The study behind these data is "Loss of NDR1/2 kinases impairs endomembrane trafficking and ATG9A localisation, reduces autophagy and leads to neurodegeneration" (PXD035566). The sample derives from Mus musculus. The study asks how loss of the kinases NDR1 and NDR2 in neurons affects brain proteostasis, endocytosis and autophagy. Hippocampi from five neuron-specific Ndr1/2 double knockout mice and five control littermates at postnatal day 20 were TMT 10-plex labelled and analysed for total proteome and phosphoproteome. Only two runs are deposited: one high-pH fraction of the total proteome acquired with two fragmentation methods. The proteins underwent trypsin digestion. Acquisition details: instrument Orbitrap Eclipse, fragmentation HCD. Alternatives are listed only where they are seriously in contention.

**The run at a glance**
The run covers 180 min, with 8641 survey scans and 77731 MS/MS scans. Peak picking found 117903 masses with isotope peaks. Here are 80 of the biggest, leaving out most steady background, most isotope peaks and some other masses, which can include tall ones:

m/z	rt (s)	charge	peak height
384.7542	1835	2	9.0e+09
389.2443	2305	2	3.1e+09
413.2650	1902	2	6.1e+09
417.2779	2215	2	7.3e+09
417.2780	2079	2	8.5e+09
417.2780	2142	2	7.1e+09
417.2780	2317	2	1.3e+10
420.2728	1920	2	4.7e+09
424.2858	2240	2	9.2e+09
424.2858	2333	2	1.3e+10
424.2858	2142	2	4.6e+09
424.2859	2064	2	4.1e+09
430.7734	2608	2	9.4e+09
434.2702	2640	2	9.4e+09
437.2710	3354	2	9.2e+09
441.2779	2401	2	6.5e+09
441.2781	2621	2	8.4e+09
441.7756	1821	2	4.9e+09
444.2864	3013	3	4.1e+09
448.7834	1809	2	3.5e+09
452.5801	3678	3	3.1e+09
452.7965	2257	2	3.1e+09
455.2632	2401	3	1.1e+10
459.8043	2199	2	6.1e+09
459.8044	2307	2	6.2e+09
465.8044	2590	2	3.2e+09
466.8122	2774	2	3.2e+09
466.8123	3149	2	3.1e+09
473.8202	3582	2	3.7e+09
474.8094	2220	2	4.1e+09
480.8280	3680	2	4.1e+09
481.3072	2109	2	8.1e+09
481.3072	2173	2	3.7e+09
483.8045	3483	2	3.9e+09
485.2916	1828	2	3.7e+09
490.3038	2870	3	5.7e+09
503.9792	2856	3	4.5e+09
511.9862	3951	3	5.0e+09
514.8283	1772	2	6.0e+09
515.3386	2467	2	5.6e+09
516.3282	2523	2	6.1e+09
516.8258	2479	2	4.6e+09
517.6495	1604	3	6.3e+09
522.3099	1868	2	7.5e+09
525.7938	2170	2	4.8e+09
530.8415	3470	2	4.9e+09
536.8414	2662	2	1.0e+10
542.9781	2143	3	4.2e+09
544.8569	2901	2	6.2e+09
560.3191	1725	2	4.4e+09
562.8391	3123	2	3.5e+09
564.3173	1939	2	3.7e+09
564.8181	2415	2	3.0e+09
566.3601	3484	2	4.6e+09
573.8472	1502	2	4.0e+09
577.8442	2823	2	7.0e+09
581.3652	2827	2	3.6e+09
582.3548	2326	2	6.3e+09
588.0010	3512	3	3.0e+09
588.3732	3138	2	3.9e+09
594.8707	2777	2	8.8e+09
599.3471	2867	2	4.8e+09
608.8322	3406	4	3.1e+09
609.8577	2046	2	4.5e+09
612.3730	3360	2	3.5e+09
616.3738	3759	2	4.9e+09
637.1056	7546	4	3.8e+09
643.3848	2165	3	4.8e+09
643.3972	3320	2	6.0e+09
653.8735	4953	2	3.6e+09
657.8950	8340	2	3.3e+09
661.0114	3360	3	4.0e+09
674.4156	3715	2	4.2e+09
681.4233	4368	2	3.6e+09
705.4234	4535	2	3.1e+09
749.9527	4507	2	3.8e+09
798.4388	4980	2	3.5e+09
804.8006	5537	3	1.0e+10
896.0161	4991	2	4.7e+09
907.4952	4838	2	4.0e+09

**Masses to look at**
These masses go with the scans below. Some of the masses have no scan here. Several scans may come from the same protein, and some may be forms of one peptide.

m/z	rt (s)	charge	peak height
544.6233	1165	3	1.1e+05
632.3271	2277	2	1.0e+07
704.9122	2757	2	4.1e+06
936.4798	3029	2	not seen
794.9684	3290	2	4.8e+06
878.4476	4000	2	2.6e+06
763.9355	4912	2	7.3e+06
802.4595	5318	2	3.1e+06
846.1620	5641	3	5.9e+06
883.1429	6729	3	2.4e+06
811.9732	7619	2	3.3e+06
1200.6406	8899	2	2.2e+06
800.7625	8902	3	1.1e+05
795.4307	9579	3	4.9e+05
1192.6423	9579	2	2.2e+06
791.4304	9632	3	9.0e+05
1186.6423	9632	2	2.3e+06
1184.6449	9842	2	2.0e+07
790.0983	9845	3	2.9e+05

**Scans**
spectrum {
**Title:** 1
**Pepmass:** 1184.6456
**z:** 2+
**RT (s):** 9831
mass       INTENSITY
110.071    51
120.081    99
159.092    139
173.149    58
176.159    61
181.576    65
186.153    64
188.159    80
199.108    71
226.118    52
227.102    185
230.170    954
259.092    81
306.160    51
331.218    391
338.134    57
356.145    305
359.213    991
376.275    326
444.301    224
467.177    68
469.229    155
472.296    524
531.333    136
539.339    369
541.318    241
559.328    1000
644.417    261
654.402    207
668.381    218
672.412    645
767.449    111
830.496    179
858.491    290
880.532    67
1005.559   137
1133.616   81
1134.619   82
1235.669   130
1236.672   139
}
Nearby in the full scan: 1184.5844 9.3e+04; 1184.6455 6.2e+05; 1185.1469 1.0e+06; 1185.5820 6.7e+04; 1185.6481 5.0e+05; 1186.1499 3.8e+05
Assigned peaks:
* 120.081 = Imm-F
* 159.092 = Imm-W
* 199.108 = internal PE-CO
* 226.118 = internal QP
* 227.102 = internal PE
* 230.170 = intact tag
* 259.092 = internal EE
* 331.218 = a(1)+
* 338.134 = internal PEE-H2O
* 356.145 = internal PEE
* 359.213 = b(1)+
* 376.275 = y(1)+
* 444.301 = a(2)+
* 469.229 = internal PEEL
* 472.296 = b(2)+
* 531.333 = a(3)+
* 539.339 = y(2)+
* 541.318 = b(3)-H2O+
* 559.328 = b(3)+
* 644.417 = a(4)+
* 654.402 = b(4)-H2O+
* 668.381 = y(3)+
* 672.412 = b(4)+
* 767.449 = y(4)+
* 830.496 = a(5)+
* 858.491 = b(5)+
* 880.532 = y(5)+
* 1005.559 = b(6)+
* 1133.616 = b(7)+
* 1134.619 = b(7)+ M+1
* 1235.669 = y(8)+
* 1236.672 = y(8)+ M+1
Peptide: [+229.1629]-EISLWFQPEELVEYK[+229.1629]
Confidence: 99%
Other possibilities: none found

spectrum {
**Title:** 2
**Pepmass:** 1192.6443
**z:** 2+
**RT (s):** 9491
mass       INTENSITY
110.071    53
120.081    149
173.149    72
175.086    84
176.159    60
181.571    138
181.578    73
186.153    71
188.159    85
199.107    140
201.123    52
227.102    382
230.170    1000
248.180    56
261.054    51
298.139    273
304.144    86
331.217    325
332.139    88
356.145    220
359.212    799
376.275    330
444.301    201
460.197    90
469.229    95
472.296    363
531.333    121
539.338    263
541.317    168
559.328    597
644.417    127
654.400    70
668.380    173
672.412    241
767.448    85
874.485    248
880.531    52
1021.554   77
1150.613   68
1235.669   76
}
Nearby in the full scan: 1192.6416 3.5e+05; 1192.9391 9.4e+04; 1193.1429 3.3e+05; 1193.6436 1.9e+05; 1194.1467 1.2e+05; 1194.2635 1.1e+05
Compared with scan 1, the neutral mass is about 16.00 Da heavier. Recurring here: that scan's b(3)+, b(4)+, y(1)+, y(2)+, y(3)+, y(4)+, y(5)+ and y(8)+. Shifted by that mass: scan 1's b(5)+ to 874.485, b(6)+ to 1021.554.
Assigned peaks:
* 120.081 = Imm-F
* 199.107 = internal PE-CO
* 201.123 = internal IS
* 227.102 = internal PE
* 230.170 = intact tag
* 331.217 = a(1)+
* 356.145 = internal PEE
* 359.212 = b(1)+
* 376.275 = y(1)+
* 444.301 = a(2)+
* 469.229 = internal PEEL
* 472.296 = b(2)+
* 531.333 = a(3)+
* 539.338 = y(2)+
* 541.317 = b(3)-H2O+
* 559.328 = b(3)+
* 644.417 = a(4)+
* 654.400 = b(4)-H2O+
* 668.380 = y(3)+
* 672.412 = b(4)+
* 767.448 = y(4)+
* 874.485 = b(5)+
* 880.531 = y(5)+
* 1021.554 = b(6)+
* 1235.669 = y(8)+
Peptide: [+229.1629]-EISLW[+15.9949]FQPEELVEYK[+229.1629]
Confidence: 90%
Other possibilities: none found

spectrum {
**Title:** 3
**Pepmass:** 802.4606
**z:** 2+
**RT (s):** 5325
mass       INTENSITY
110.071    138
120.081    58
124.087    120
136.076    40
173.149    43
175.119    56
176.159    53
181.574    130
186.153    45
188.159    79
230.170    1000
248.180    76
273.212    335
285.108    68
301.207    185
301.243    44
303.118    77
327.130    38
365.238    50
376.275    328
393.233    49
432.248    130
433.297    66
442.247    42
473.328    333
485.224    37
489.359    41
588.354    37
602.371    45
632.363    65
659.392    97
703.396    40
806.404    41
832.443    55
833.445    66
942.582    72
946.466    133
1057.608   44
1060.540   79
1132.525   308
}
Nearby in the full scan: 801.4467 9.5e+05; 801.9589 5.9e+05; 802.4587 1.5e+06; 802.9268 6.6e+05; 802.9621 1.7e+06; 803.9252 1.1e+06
Assigned peaks:
* 230.170 = intact tag
* 273.212 = a(1)+
* 301.207 = b(1)+
* 376.275 = y(1)+
* 432.248 = b(2)+
* 602.371 = y(3)+
* 632.363 = b(4)+
* 659.392 = y(4)+
* 703.396 = b(5)+
* 832.443 = b(6)+
Peptide: [+229.1629]-AMLSAELGPEK[+229.1629]
Confidence: 99%
Other possibilities: none found

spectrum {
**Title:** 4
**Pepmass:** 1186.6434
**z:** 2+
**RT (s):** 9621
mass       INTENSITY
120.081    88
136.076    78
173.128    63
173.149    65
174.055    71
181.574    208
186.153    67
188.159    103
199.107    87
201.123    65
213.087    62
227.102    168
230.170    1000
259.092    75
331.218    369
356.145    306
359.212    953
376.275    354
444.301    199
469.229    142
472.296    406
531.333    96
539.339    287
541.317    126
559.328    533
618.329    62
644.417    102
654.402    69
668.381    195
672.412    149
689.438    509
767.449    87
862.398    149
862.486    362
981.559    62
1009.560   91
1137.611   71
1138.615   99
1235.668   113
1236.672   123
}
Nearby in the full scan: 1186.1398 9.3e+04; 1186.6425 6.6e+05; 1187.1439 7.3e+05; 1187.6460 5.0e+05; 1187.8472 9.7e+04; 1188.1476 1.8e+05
Compared with scan 1, the neutral mass is about 4.00 Da heavier. Recurring here: that scan's b(2)+, b(3)+, b(4)+, y(1)+, y(2)+, y(3)+, y(4)+ and y(8)+. Moved by the same mass: that scan's b(5)+ to 862.486, b(6)+ to 1009.560, b(7)+ to 1137.611.
Assigned peaks:
* 120.081 = Imm-F
* 136.076 = Imm-Y
* 173.128 = internal IS-CO
* 199.107 = internal PE-CO
* 201.123 = internal IS
* 227.102 = internal PE
* 230.170 = intact tag
* 259.092 = internal EE
* 331.218 = a(1)+
* 356.145 = internal PEE
* 359.212 = b(1)+
* 376.275 = y(1)+
* 444.301 = a(2)+
* 469.229 = internal PEEL
* 472.296 = b(2)+
* 531.333 = a(3)+
* 539.339 = y(2)+
* 541.317 = b(3)-H2O+
* 559.328 = b(3)+
* 644.417 = a(4)+
* 654.402 = b(4)-H2O+
* 668.381 = y(3)+
* 672.412 = b(4)+
* 767.449 = y(4)+
* 862.486 = b(5)+
* 981.559 = a(6)+
* 1009.560 = b(6)+
* 1137.611 = b(7)+
* 1138.615 = y(7)+
* 1235.668 = y(8)+
* 1236.672 = y(8)+ M+1
Peptide: [+229.1629]-EISLW[+3.9949]FQPEELVEYK[+229.1629]
Confidence: 90%
Other possibilities: none found

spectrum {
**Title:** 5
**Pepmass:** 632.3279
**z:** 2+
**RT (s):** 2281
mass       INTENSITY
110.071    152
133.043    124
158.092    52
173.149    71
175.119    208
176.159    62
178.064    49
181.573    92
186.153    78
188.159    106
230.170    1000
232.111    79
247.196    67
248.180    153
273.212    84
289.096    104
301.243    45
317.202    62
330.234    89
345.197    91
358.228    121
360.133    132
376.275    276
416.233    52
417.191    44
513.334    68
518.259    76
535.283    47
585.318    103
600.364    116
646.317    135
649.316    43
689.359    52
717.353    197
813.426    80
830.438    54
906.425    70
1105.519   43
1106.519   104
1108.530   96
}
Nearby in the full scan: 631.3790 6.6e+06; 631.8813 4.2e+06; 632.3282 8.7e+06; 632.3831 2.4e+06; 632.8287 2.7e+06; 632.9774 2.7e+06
Assigned peaks:
* 133.043 = Imm-C(cam)
* 158.092 = y(1)-NH3+
* 175.119 = y(1)+
* 230.170 = intact tag
* 330.234 = a(1)+
* 358.228 = b(1)+
* 360.133 = internal C[+57.0215]QA
* 417.191 = y(3)-NH3+
* 518.259 = b(2)+
* 646.317 = b(3)+
* 689.359 = a(4)+
* 717.353 = b(4)+
* 830.438 = b(5)+
* 906.425 = y(7)+
Peptide: [+229.1629]-QC[+57.0215]QALC[+57.0215]VR
Confidence: 99%
Other possibilities: none found

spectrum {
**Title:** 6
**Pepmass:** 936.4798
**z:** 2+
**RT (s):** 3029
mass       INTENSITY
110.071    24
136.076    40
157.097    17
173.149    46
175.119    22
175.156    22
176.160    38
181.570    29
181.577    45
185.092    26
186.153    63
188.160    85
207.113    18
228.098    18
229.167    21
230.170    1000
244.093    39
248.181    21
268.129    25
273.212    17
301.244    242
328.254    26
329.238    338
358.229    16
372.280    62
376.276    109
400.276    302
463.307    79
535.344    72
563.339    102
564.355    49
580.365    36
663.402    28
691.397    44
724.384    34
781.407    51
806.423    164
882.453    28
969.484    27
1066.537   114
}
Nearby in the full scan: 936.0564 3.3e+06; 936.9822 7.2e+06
Assigned peaks:
* 136.076 = Imm-Y
* 157.097 = internal PS-CO
* 185.092 = internal PS
* 230.170 = intact tag
* 244.093 = internal QD
* 301.244 = a(1)+
* 329.238 = b(1)+
* 372.280 = a(2)+
* 376.276 = y(1)+
* 400.276 = b(2)+
* 463.307 = y(2)+
* 535.344 = a(3)+
* 563.339 = b(3)+
* 564.355 = y(3)+
* 663.402 = a(4)+
* 691.397 = b(4)+
* 724.384 = y(4)+
* 781.407 = y(5)+
* 806.423 = b(5)+
* 882.453 = y(6)+
* 969.484 = y(7)+
* 1066.537 = y(8)+
Peptide: [+229.1629]-VAYQDPSTGC[+57.0215]TSK[+229.1629]
Confidence: 99%
Other possibilities: none found

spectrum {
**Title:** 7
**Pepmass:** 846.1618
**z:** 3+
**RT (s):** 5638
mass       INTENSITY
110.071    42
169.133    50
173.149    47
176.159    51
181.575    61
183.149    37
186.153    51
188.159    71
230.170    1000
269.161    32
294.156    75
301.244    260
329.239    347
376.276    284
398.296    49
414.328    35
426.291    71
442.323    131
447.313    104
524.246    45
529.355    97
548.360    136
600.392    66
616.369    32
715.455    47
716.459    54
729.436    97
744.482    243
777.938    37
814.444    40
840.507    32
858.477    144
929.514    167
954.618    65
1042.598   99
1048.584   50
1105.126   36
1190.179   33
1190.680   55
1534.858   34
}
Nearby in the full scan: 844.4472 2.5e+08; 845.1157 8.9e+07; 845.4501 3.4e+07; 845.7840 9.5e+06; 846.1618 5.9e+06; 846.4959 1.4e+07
Assigned peaks:
* 230.170 = intact tag
* 301.244 = a(1)+
* 329.239 = b(1)+
* 376.276 = y(1)+
* 414.328 = a(2)+
* 442.323 = b(2)+
* 447.313 = y(2)+
* 529.355 = b(3)+
* 548.360 = y(3)+
* 600.392 = b(4)+
* 729.436 = b(5)+
* 744.482 = y(5)+
* 858.477 = b(6)+
* 929.514 = b(7)+
* 954.618 = y(7)+
* 1042.598 = b(8)+
Peptide: [+229.1629]-VISAEEALPGRTEPIPVTAK[+229.1629]
Confidence: 99%
Other possibilities: none found

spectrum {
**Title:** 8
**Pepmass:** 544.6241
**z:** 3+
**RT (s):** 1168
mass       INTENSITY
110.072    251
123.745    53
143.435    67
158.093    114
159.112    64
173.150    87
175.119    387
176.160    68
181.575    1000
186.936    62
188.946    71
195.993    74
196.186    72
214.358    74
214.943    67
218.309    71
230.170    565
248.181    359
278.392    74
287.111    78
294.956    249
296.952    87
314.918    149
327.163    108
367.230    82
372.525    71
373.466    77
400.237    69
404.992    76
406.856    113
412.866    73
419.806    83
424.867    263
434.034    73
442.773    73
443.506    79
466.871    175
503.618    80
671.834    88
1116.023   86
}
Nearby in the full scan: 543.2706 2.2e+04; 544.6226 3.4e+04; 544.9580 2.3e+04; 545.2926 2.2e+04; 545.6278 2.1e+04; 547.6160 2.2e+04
Assigned peaks: no ion series assigned
Peptide: not identified

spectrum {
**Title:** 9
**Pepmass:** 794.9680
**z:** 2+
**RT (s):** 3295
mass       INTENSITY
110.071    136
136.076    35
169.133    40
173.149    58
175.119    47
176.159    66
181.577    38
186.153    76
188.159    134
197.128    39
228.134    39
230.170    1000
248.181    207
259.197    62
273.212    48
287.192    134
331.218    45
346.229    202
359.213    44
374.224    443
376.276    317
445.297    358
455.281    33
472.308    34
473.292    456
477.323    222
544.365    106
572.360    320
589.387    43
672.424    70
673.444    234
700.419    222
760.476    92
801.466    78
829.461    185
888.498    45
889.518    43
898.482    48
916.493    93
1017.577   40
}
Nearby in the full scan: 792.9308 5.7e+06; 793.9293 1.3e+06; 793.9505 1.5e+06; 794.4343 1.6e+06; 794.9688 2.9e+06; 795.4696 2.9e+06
Assigned peaks:
* 169.133 = internal PV-CO
* 197.128 = internal PV
* 228.134 = internal VQ
* 230.170 = intact tag
* 259.197 = a(1)+
* 287.192 = b(1)+
* 346.229 = a(2)+
* 374.224 = b(2)+
* 376.276 = y(1)+
* 445.297 = a(3)+
* 455.281 = b(3)-H2O+
* 473.292 = b(3)+
* 477.323 = y(2)+
* 544.365 = a(4)+
* 572.360 = b(4)+
* 672.424 = a(5)+
* 673.444 = y(4)+
* 700.419 = b(5)+
* 760.476 = y(5)+
* 801.466 = a(6)+
* 829.461 = b(6)+
* 888.498 = a(7)+
* 889.518 = y(6)+
* 898.482 = b(7)-H2O+
* 916.493 = b(7)+
* 1017.577 = y(7)+
Peptide: [+229.1629]-GSVVQESPVTK[+229.1629]
Confidence: 99%
Other possibilities: none found

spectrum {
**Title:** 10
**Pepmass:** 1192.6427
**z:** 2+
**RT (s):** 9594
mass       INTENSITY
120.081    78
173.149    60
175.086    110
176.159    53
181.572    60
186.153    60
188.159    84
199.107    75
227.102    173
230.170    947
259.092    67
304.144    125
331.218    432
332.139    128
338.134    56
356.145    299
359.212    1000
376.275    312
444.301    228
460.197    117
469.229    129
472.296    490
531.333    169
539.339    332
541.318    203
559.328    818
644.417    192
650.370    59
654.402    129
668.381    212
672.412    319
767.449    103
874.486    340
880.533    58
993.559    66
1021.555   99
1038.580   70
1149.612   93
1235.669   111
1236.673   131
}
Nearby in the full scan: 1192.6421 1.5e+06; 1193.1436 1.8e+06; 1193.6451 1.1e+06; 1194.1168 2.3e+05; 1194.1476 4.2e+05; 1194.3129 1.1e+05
The same precursor as scan 2, but 2 min later. Shared peaks include that scan's b(5)+, b(6)+, y(1)+, y(2)+, y(3)+, y(4)+, y(5)+ and y(8)+.
Assigned peaks:
* 120.081 = Imm-F
* 199.107 = internal PE-CO
* 227.102 = internal PE
* 230.170 = intact tag
* 259.092 = internal EE
* 331.218 = a(1)+
* 338.134 = internal PEE-H2O
* 356.145 = internal PEE
* 359.212 = b(1)+
* 376.275 = y(1)+
* 444.301 = a(2)+
* 469.229 = internal PEEL
* 472.296 = b(2)+
* 531.333 = a(3)+
* 539.339 = y(2)+
* 541.318 = b(3)-H2O+
* 559.328 = b(3)+
* 644.417 = a(4)+
* 650.370 = y(3)-H2O+
* 654.402 = b(4)-H2O+
* 668.381 = y(3)+
* 672.412 = b(4)+
* 767.449 = y(4)+
* 874.486 = b(5)+
* 880.533 = y(5)+
* 993.559 = a(6)+
* 1021.555 = b(6)+
* 1149.612 = b(7)+
* 1235.669 = y(8)+
* 1236.673 = y(8)+ M+1
Peptide: [+229.1629]-EISLW[+15.9949]FQPEELVEYK[+229.1629]
Confidence: 90%
Other possibilities: none found

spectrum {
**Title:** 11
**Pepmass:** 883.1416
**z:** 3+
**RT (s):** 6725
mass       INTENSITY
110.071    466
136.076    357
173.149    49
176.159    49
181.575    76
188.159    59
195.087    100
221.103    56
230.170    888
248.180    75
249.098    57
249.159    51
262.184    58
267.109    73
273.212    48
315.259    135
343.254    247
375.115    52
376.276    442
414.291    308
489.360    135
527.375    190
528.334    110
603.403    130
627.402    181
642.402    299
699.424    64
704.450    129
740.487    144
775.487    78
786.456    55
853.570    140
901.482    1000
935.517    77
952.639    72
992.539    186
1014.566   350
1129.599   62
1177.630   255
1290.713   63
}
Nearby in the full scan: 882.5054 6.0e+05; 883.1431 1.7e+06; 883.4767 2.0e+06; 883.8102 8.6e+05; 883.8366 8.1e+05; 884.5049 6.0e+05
Assigned peaks:
* 110.071 = Imm-H
* 136.076 = Imm-Y
* 195.087 = internal HG
* 230.170 = intact tag
* 249.098 = internal EH-H2O
* 267.109 = internal EH
* 315.259 = a(1)+
* 343.254 = b(1)+
* 375.115 = internal DGSD
* 376.276 = y(1)+
* 414.291 = b(2)+
* 489.360 = y(2)+
* 527.375 = b(3)+
* 603.403 = y(3)+
* 642.402 = b(4)+
* 699.424 = b(5)+
* 704.450 = y(4)+
* 775.487 = y(5)+
* 786.456 = b(6)+
* 901.482 = b(7)+
* 935.517 = y(6)+
* 992.539 = y(7)+
* 1014.566 = b(8)+
* 1129.599 = y(8)+
* 1177.630 = b(9)+
* 1290.713 = b(10)+
Peptide: [+229.1629]-LAIDGSDIYIVEHGC[+57.0215]ATNIK[+229.1629]
Confidence: 99%
Other possibilities: none found

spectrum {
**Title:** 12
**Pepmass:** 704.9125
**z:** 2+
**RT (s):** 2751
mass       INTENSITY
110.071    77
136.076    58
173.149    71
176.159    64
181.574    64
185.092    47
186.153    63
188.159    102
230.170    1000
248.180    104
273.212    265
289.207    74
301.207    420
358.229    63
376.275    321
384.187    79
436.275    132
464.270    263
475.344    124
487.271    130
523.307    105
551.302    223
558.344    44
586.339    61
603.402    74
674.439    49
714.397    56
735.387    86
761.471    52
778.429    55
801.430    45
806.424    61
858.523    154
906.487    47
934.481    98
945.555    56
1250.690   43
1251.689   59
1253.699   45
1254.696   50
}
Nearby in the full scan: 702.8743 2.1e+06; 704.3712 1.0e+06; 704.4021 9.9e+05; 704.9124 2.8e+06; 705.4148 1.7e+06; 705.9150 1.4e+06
Assigned peaks:
* 136.076 = Imm-Y
* 185.092 = internal SP
* 230.170 = intact tag
* 273.212 = a(1)+
* 301.207 = b(1)+
* 376.275 = y(1)+
* 384.187 = internal PSAQ
* 436.275 = a(2)+
* 464.270 = b(2)+
* 475.344 = y(2)+
* 523.307 = a(3)+
* 551.302 = b(3)+
* 603.402 = y(3)+
* 674.439 = y(4)+
* 735.387 = b(5)+
* 761.471 = y(5)+
* 778.429 = a(6)+
* 806.424 = b(6)+
* 858.523 = y(6)+
* 906.487 = a(7)+
* 934.481 = b(7)+
* 945.555 = y(7)+
Peptide: [+229.1629]-AYSPSAQVK[+229.1629]
Confidence: 99%
Other possibilities: none found

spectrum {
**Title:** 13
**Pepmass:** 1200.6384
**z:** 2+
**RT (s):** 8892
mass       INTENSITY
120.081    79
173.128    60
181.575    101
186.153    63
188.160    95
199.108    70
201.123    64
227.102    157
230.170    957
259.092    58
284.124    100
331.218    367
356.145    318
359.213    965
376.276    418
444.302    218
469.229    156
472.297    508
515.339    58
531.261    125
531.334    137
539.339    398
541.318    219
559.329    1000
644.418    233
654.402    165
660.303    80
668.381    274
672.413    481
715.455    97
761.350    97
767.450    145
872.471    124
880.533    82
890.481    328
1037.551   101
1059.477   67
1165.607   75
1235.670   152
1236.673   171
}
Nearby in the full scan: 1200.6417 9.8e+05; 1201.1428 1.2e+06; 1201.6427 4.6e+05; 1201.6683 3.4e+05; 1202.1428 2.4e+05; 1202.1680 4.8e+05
Relative to scan 1, the neutral mass is about 31.99 Da heavier. Recurring here: scan 1's b(3)+, b(4)+, y(1)+, y(2)+, y(3)+, y(4)+, y(5)+ and y(8)+. Shifted by that mass: that scan's b(5)+ to 890.481, b(6)+ to 1037.551, b(7)+ to 1165.607.
Assigned peaks:
* 120.081 = Imm-F
* 173.128 = internal IS-CO
* 199.108 = internal PE-CO
* 201.123 = internal IS
* 227.102 = internal PE
* 230.170 = intact tag
* 259.092 = internal EE
* 331.218 = a(1)+
* 356.145 = internal PEE
* 359.213 = b(1)+
* 376.276 = y(1)+
* 444.302 = a(2)+
* 469.229 = internal PEEL
* 472.297 = b(2)+
* 531.334 = a(3)+
* 539.339 = y(2)+
* 541.318 = b(3)-H2O+
* 559.329 = b(3)+
* 644.418 = a(4)+
* 654.402 = b(4)-H2O+
* 668.381 = y(3)+
* 672.413 = b(4)+
* 767.450 = y(4)+
* 872.471 = b(5)-H2O+
* 880.533 = y(5)+
* 890.481 = b(5)+
* 1037.551 = b(6)+
* 1165.607 = b(7)+
* 1235.670 = y(8)+
* 1236.673 = y(8)+ M+1
Peptide: [+229.1629]-EISLW[+31.9898]FQPEELVEYK[+229.1629]
Confidence: 90%
Other possibilities: none found

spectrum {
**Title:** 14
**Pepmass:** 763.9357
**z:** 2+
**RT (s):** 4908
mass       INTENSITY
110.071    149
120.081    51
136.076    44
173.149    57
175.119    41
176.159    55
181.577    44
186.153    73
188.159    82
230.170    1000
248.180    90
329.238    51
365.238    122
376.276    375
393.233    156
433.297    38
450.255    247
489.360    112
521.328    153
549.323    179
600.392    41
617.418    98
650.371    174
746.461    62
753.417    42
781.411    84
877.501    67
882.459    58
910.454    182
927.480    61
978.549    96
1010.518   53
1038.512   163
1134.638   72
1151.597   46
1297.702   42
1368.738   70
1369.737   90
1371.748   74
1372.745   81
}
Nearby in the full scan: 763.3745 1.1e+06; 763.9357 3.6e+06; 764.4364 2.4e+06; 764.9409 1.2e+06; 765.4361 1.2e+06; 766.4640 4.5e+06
Assigned peaks:
* 136.076 = Imm-Y
* 230.170 = intact tag
* 365.238 = a(1)+
* 376.276 = y(1)+
* 393.233 = b(1)+
* 450.255 = b(2)+
* 489.360 = y(2)+
* 521.328 = a(3)+
* 549.323 = b(3)+
* 600.392 = y(3)-NH3+
* 617.418 = y(3)+
* 650.371 = b(4)+
* 746.461 = y(4)+
* 753.417 = a(5)+
* 781.411 = b(5)+
* 877.501 = y(5)+
* 882.459 = a(6)+
* 910.454 = b(6)+
* 978.549 = y(6)+
* 1010.518 = a(7)+
* 1038.512 = b(7)+
* 1134.638 = y(8)+
* 1151.597 = b(8)+
Peptide: [+229.1629]-YGVTMEQIK[+229.1629]
Confidence: 99%
Other possibilities: none found

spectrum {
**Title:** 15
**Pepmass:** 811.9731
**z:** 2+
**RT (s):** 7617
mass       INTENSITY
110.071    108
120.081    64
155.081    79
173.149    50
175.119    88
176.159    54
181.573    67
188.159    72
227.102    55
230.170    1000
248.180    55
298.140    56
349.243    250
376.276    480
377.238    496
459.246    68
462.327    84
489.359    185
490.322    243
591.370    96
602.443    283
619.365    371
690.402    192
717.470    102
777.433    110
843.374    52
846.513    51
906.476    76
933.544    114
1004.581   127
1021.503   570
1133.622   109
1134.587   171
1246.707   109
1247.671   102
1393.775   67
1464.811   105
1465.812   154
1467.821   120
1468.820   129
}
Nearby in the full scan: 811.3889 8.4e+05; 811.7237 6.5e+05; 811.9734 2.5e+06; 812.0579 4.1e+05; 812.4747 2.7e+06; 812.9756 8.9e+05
Assigned peaks:
* 120.081 = Imm-F
* 230.170 = intact tag
* 349.243 = a(1)+
* 376.276 = y(1)+
* 377.238 = b(1)+
* 462.327 = a(2)+
* 489.359 = y(2)+
* 490.322 = b(2)+
* 591.370 = a(3)+
* 602.443 = y(3)+
* 619.365 = b(3)+
* 690.402 = b(4)+
* 717.470 = y(4)+
* 777.433 = b(5)+
* 846.513 = y(5)+
* 906.476 = b(6)+
* 933.544 = y(6)+
* 1004.581 = y(7)+
* 1021.503 = b(7)+
* 1133.622 = y(8)+
* 1134.587 = b(8)+
* 1246.707 = y(9)+
* 1247.671 = b(9)+
Peptide: [+229.1629]-FLQ[+0.9840]ASEDLLK[+229.1629]
Confidence: 99%
Other possibilities: none found

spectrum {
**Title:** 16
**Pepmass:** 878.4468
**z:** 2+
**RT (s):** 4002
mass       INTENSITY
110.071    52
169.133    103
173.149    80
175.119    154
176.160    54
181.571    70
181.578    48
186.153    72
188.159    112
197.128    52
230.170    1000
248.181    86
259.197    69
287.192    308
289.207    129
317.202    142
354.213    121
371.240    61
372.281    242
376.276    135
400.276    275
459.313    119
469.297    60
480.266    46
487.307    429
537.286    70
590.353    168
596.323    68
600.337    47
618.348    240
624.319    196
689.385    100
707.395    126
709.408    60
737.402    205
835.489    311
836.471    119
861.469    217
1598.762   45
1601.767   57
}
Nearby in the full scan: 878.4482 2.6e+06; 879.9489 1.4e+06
Assigned peaks:
* 175.119 = y(1)+
* 230.170 = intact tag
* 289.207 = a(1)+
* 317.202 = b(1)+
* 354.213 = y(3)-NH3+
* 371.240 = y(3)+
* 480.266 = b(2)+
* 537.286 = b(3)+
* 596.323 = a(4)+
* 624.319 = b(4)+
* 709.408 = a(5)+
* 737.402 = b(5)+
* 836.471 = b(6)+
Peptide: [+229.1629]-SYGSLVQSSC[+57.0215]SPVR
Confidence: 99%
Other possibilities: none found

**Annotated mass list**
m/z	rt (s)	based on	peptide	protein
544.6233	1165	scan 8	not assigned	-
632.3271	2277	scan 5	[+229.1629]-QC[+57.0215]QALC[+57.0215]VR	Rin1
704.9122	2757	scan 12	[+229.1629]-AYSPSAQVK[+229.1629]	Rin1
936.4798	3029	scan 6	[+229.1629]-VAYQDPSTGC[+57.0215]TSK[+229.1629]	Rin1
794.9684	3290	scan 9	[+229.1629]-GSVVQESPVTK[+229.1629]	Bltp1
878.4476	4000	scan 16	[+229.1629]-SYGSLVQSSC[+57.0215]SPVR	Lysmd1
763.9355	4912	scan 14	[+229.1629]-YGVTMEQIK[+229.1629]	Lysmd1 (or a close relative)
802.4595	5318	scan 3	[+229.1629]-AMLSAELGPEK[+229.1629]	Rin1
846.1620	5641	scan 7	[+229.1629]-VISAEEALPGRTEPIPVTAK[+229.1629]	Msra
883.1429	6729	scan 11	[+229.1629]-LAIDGSDIYIVEHGC[+57.0215]ATNIK[+229.1629]	Bltp1
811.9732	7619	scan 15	[+229.1629]-FLQ[+0.9840]ASEDLLK[+229.1629]	Nme1
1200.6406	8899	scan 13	[+229.1629]-EISLW[+31.9898]FQPEELVEYK[+229.1629]	Nme1
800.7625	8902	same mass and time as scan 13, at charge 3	[+229.1629]-EISLW[+31.9898]FQPEELVEYK[+229.1629]	Nme1
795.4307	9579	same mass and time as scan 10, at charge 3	[+229.1629]-EISLW[+15.9949]FQPEELVEYK[+229.1629]	Nme1
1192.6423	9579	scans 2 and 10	[+229.1629]-EISLW[+15.9949]FQPEELVEYK[+229.1629]	Nme1
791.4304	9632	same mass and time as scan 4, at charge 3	[+229.1629]-EISLW[+3.9949]FQPEELVEYK[+229.1629]	Nme1
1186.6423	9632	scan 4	[+229.1629]-EISLW[+3.9949]FQPEELVEYK[+229.1629]	Nme1
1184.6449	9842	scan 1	[+229.1629]-EISLWFQPEELVEYK[+229.1629]	Nme1
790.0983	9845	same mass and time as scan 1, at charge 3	[+229.1629]-EISLWFQPEELVEYK[+229.1629]	Nme1

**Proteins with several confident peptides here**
- Scans 1, 2, 4, 10, 13 and 15: 2 peptides of Nucleoside diphosphate kinase A (Nme1, P15532). These scans cover residues 40-49 and 129-143 of its 152 residues.
- Scans 3, 5, 6 and 12: 4 peptides of Ras and Rab interactor 1 (Rin1, Q921Q7). These scans cover residues 99-106, 400-410, 494-502 and 619-631 of its 763 residues.
- Scans 9 and 11: 2 peptides of Bridge-like lipid transfer protein family member 1 (Bltp1, A2AAE1). These scans cover residues 995-1014 and 2362-2372 of its 5005 residues.
- Scans 14 and 16: 2 peptides of LysM and putative peptidoglycan-binding domain-containing protein 1 (Lysmd1, Q9D0E3). These scans cover residues 23-36 and 57-65 of its 226 residues. 1 of the peptides could also come from a close relative.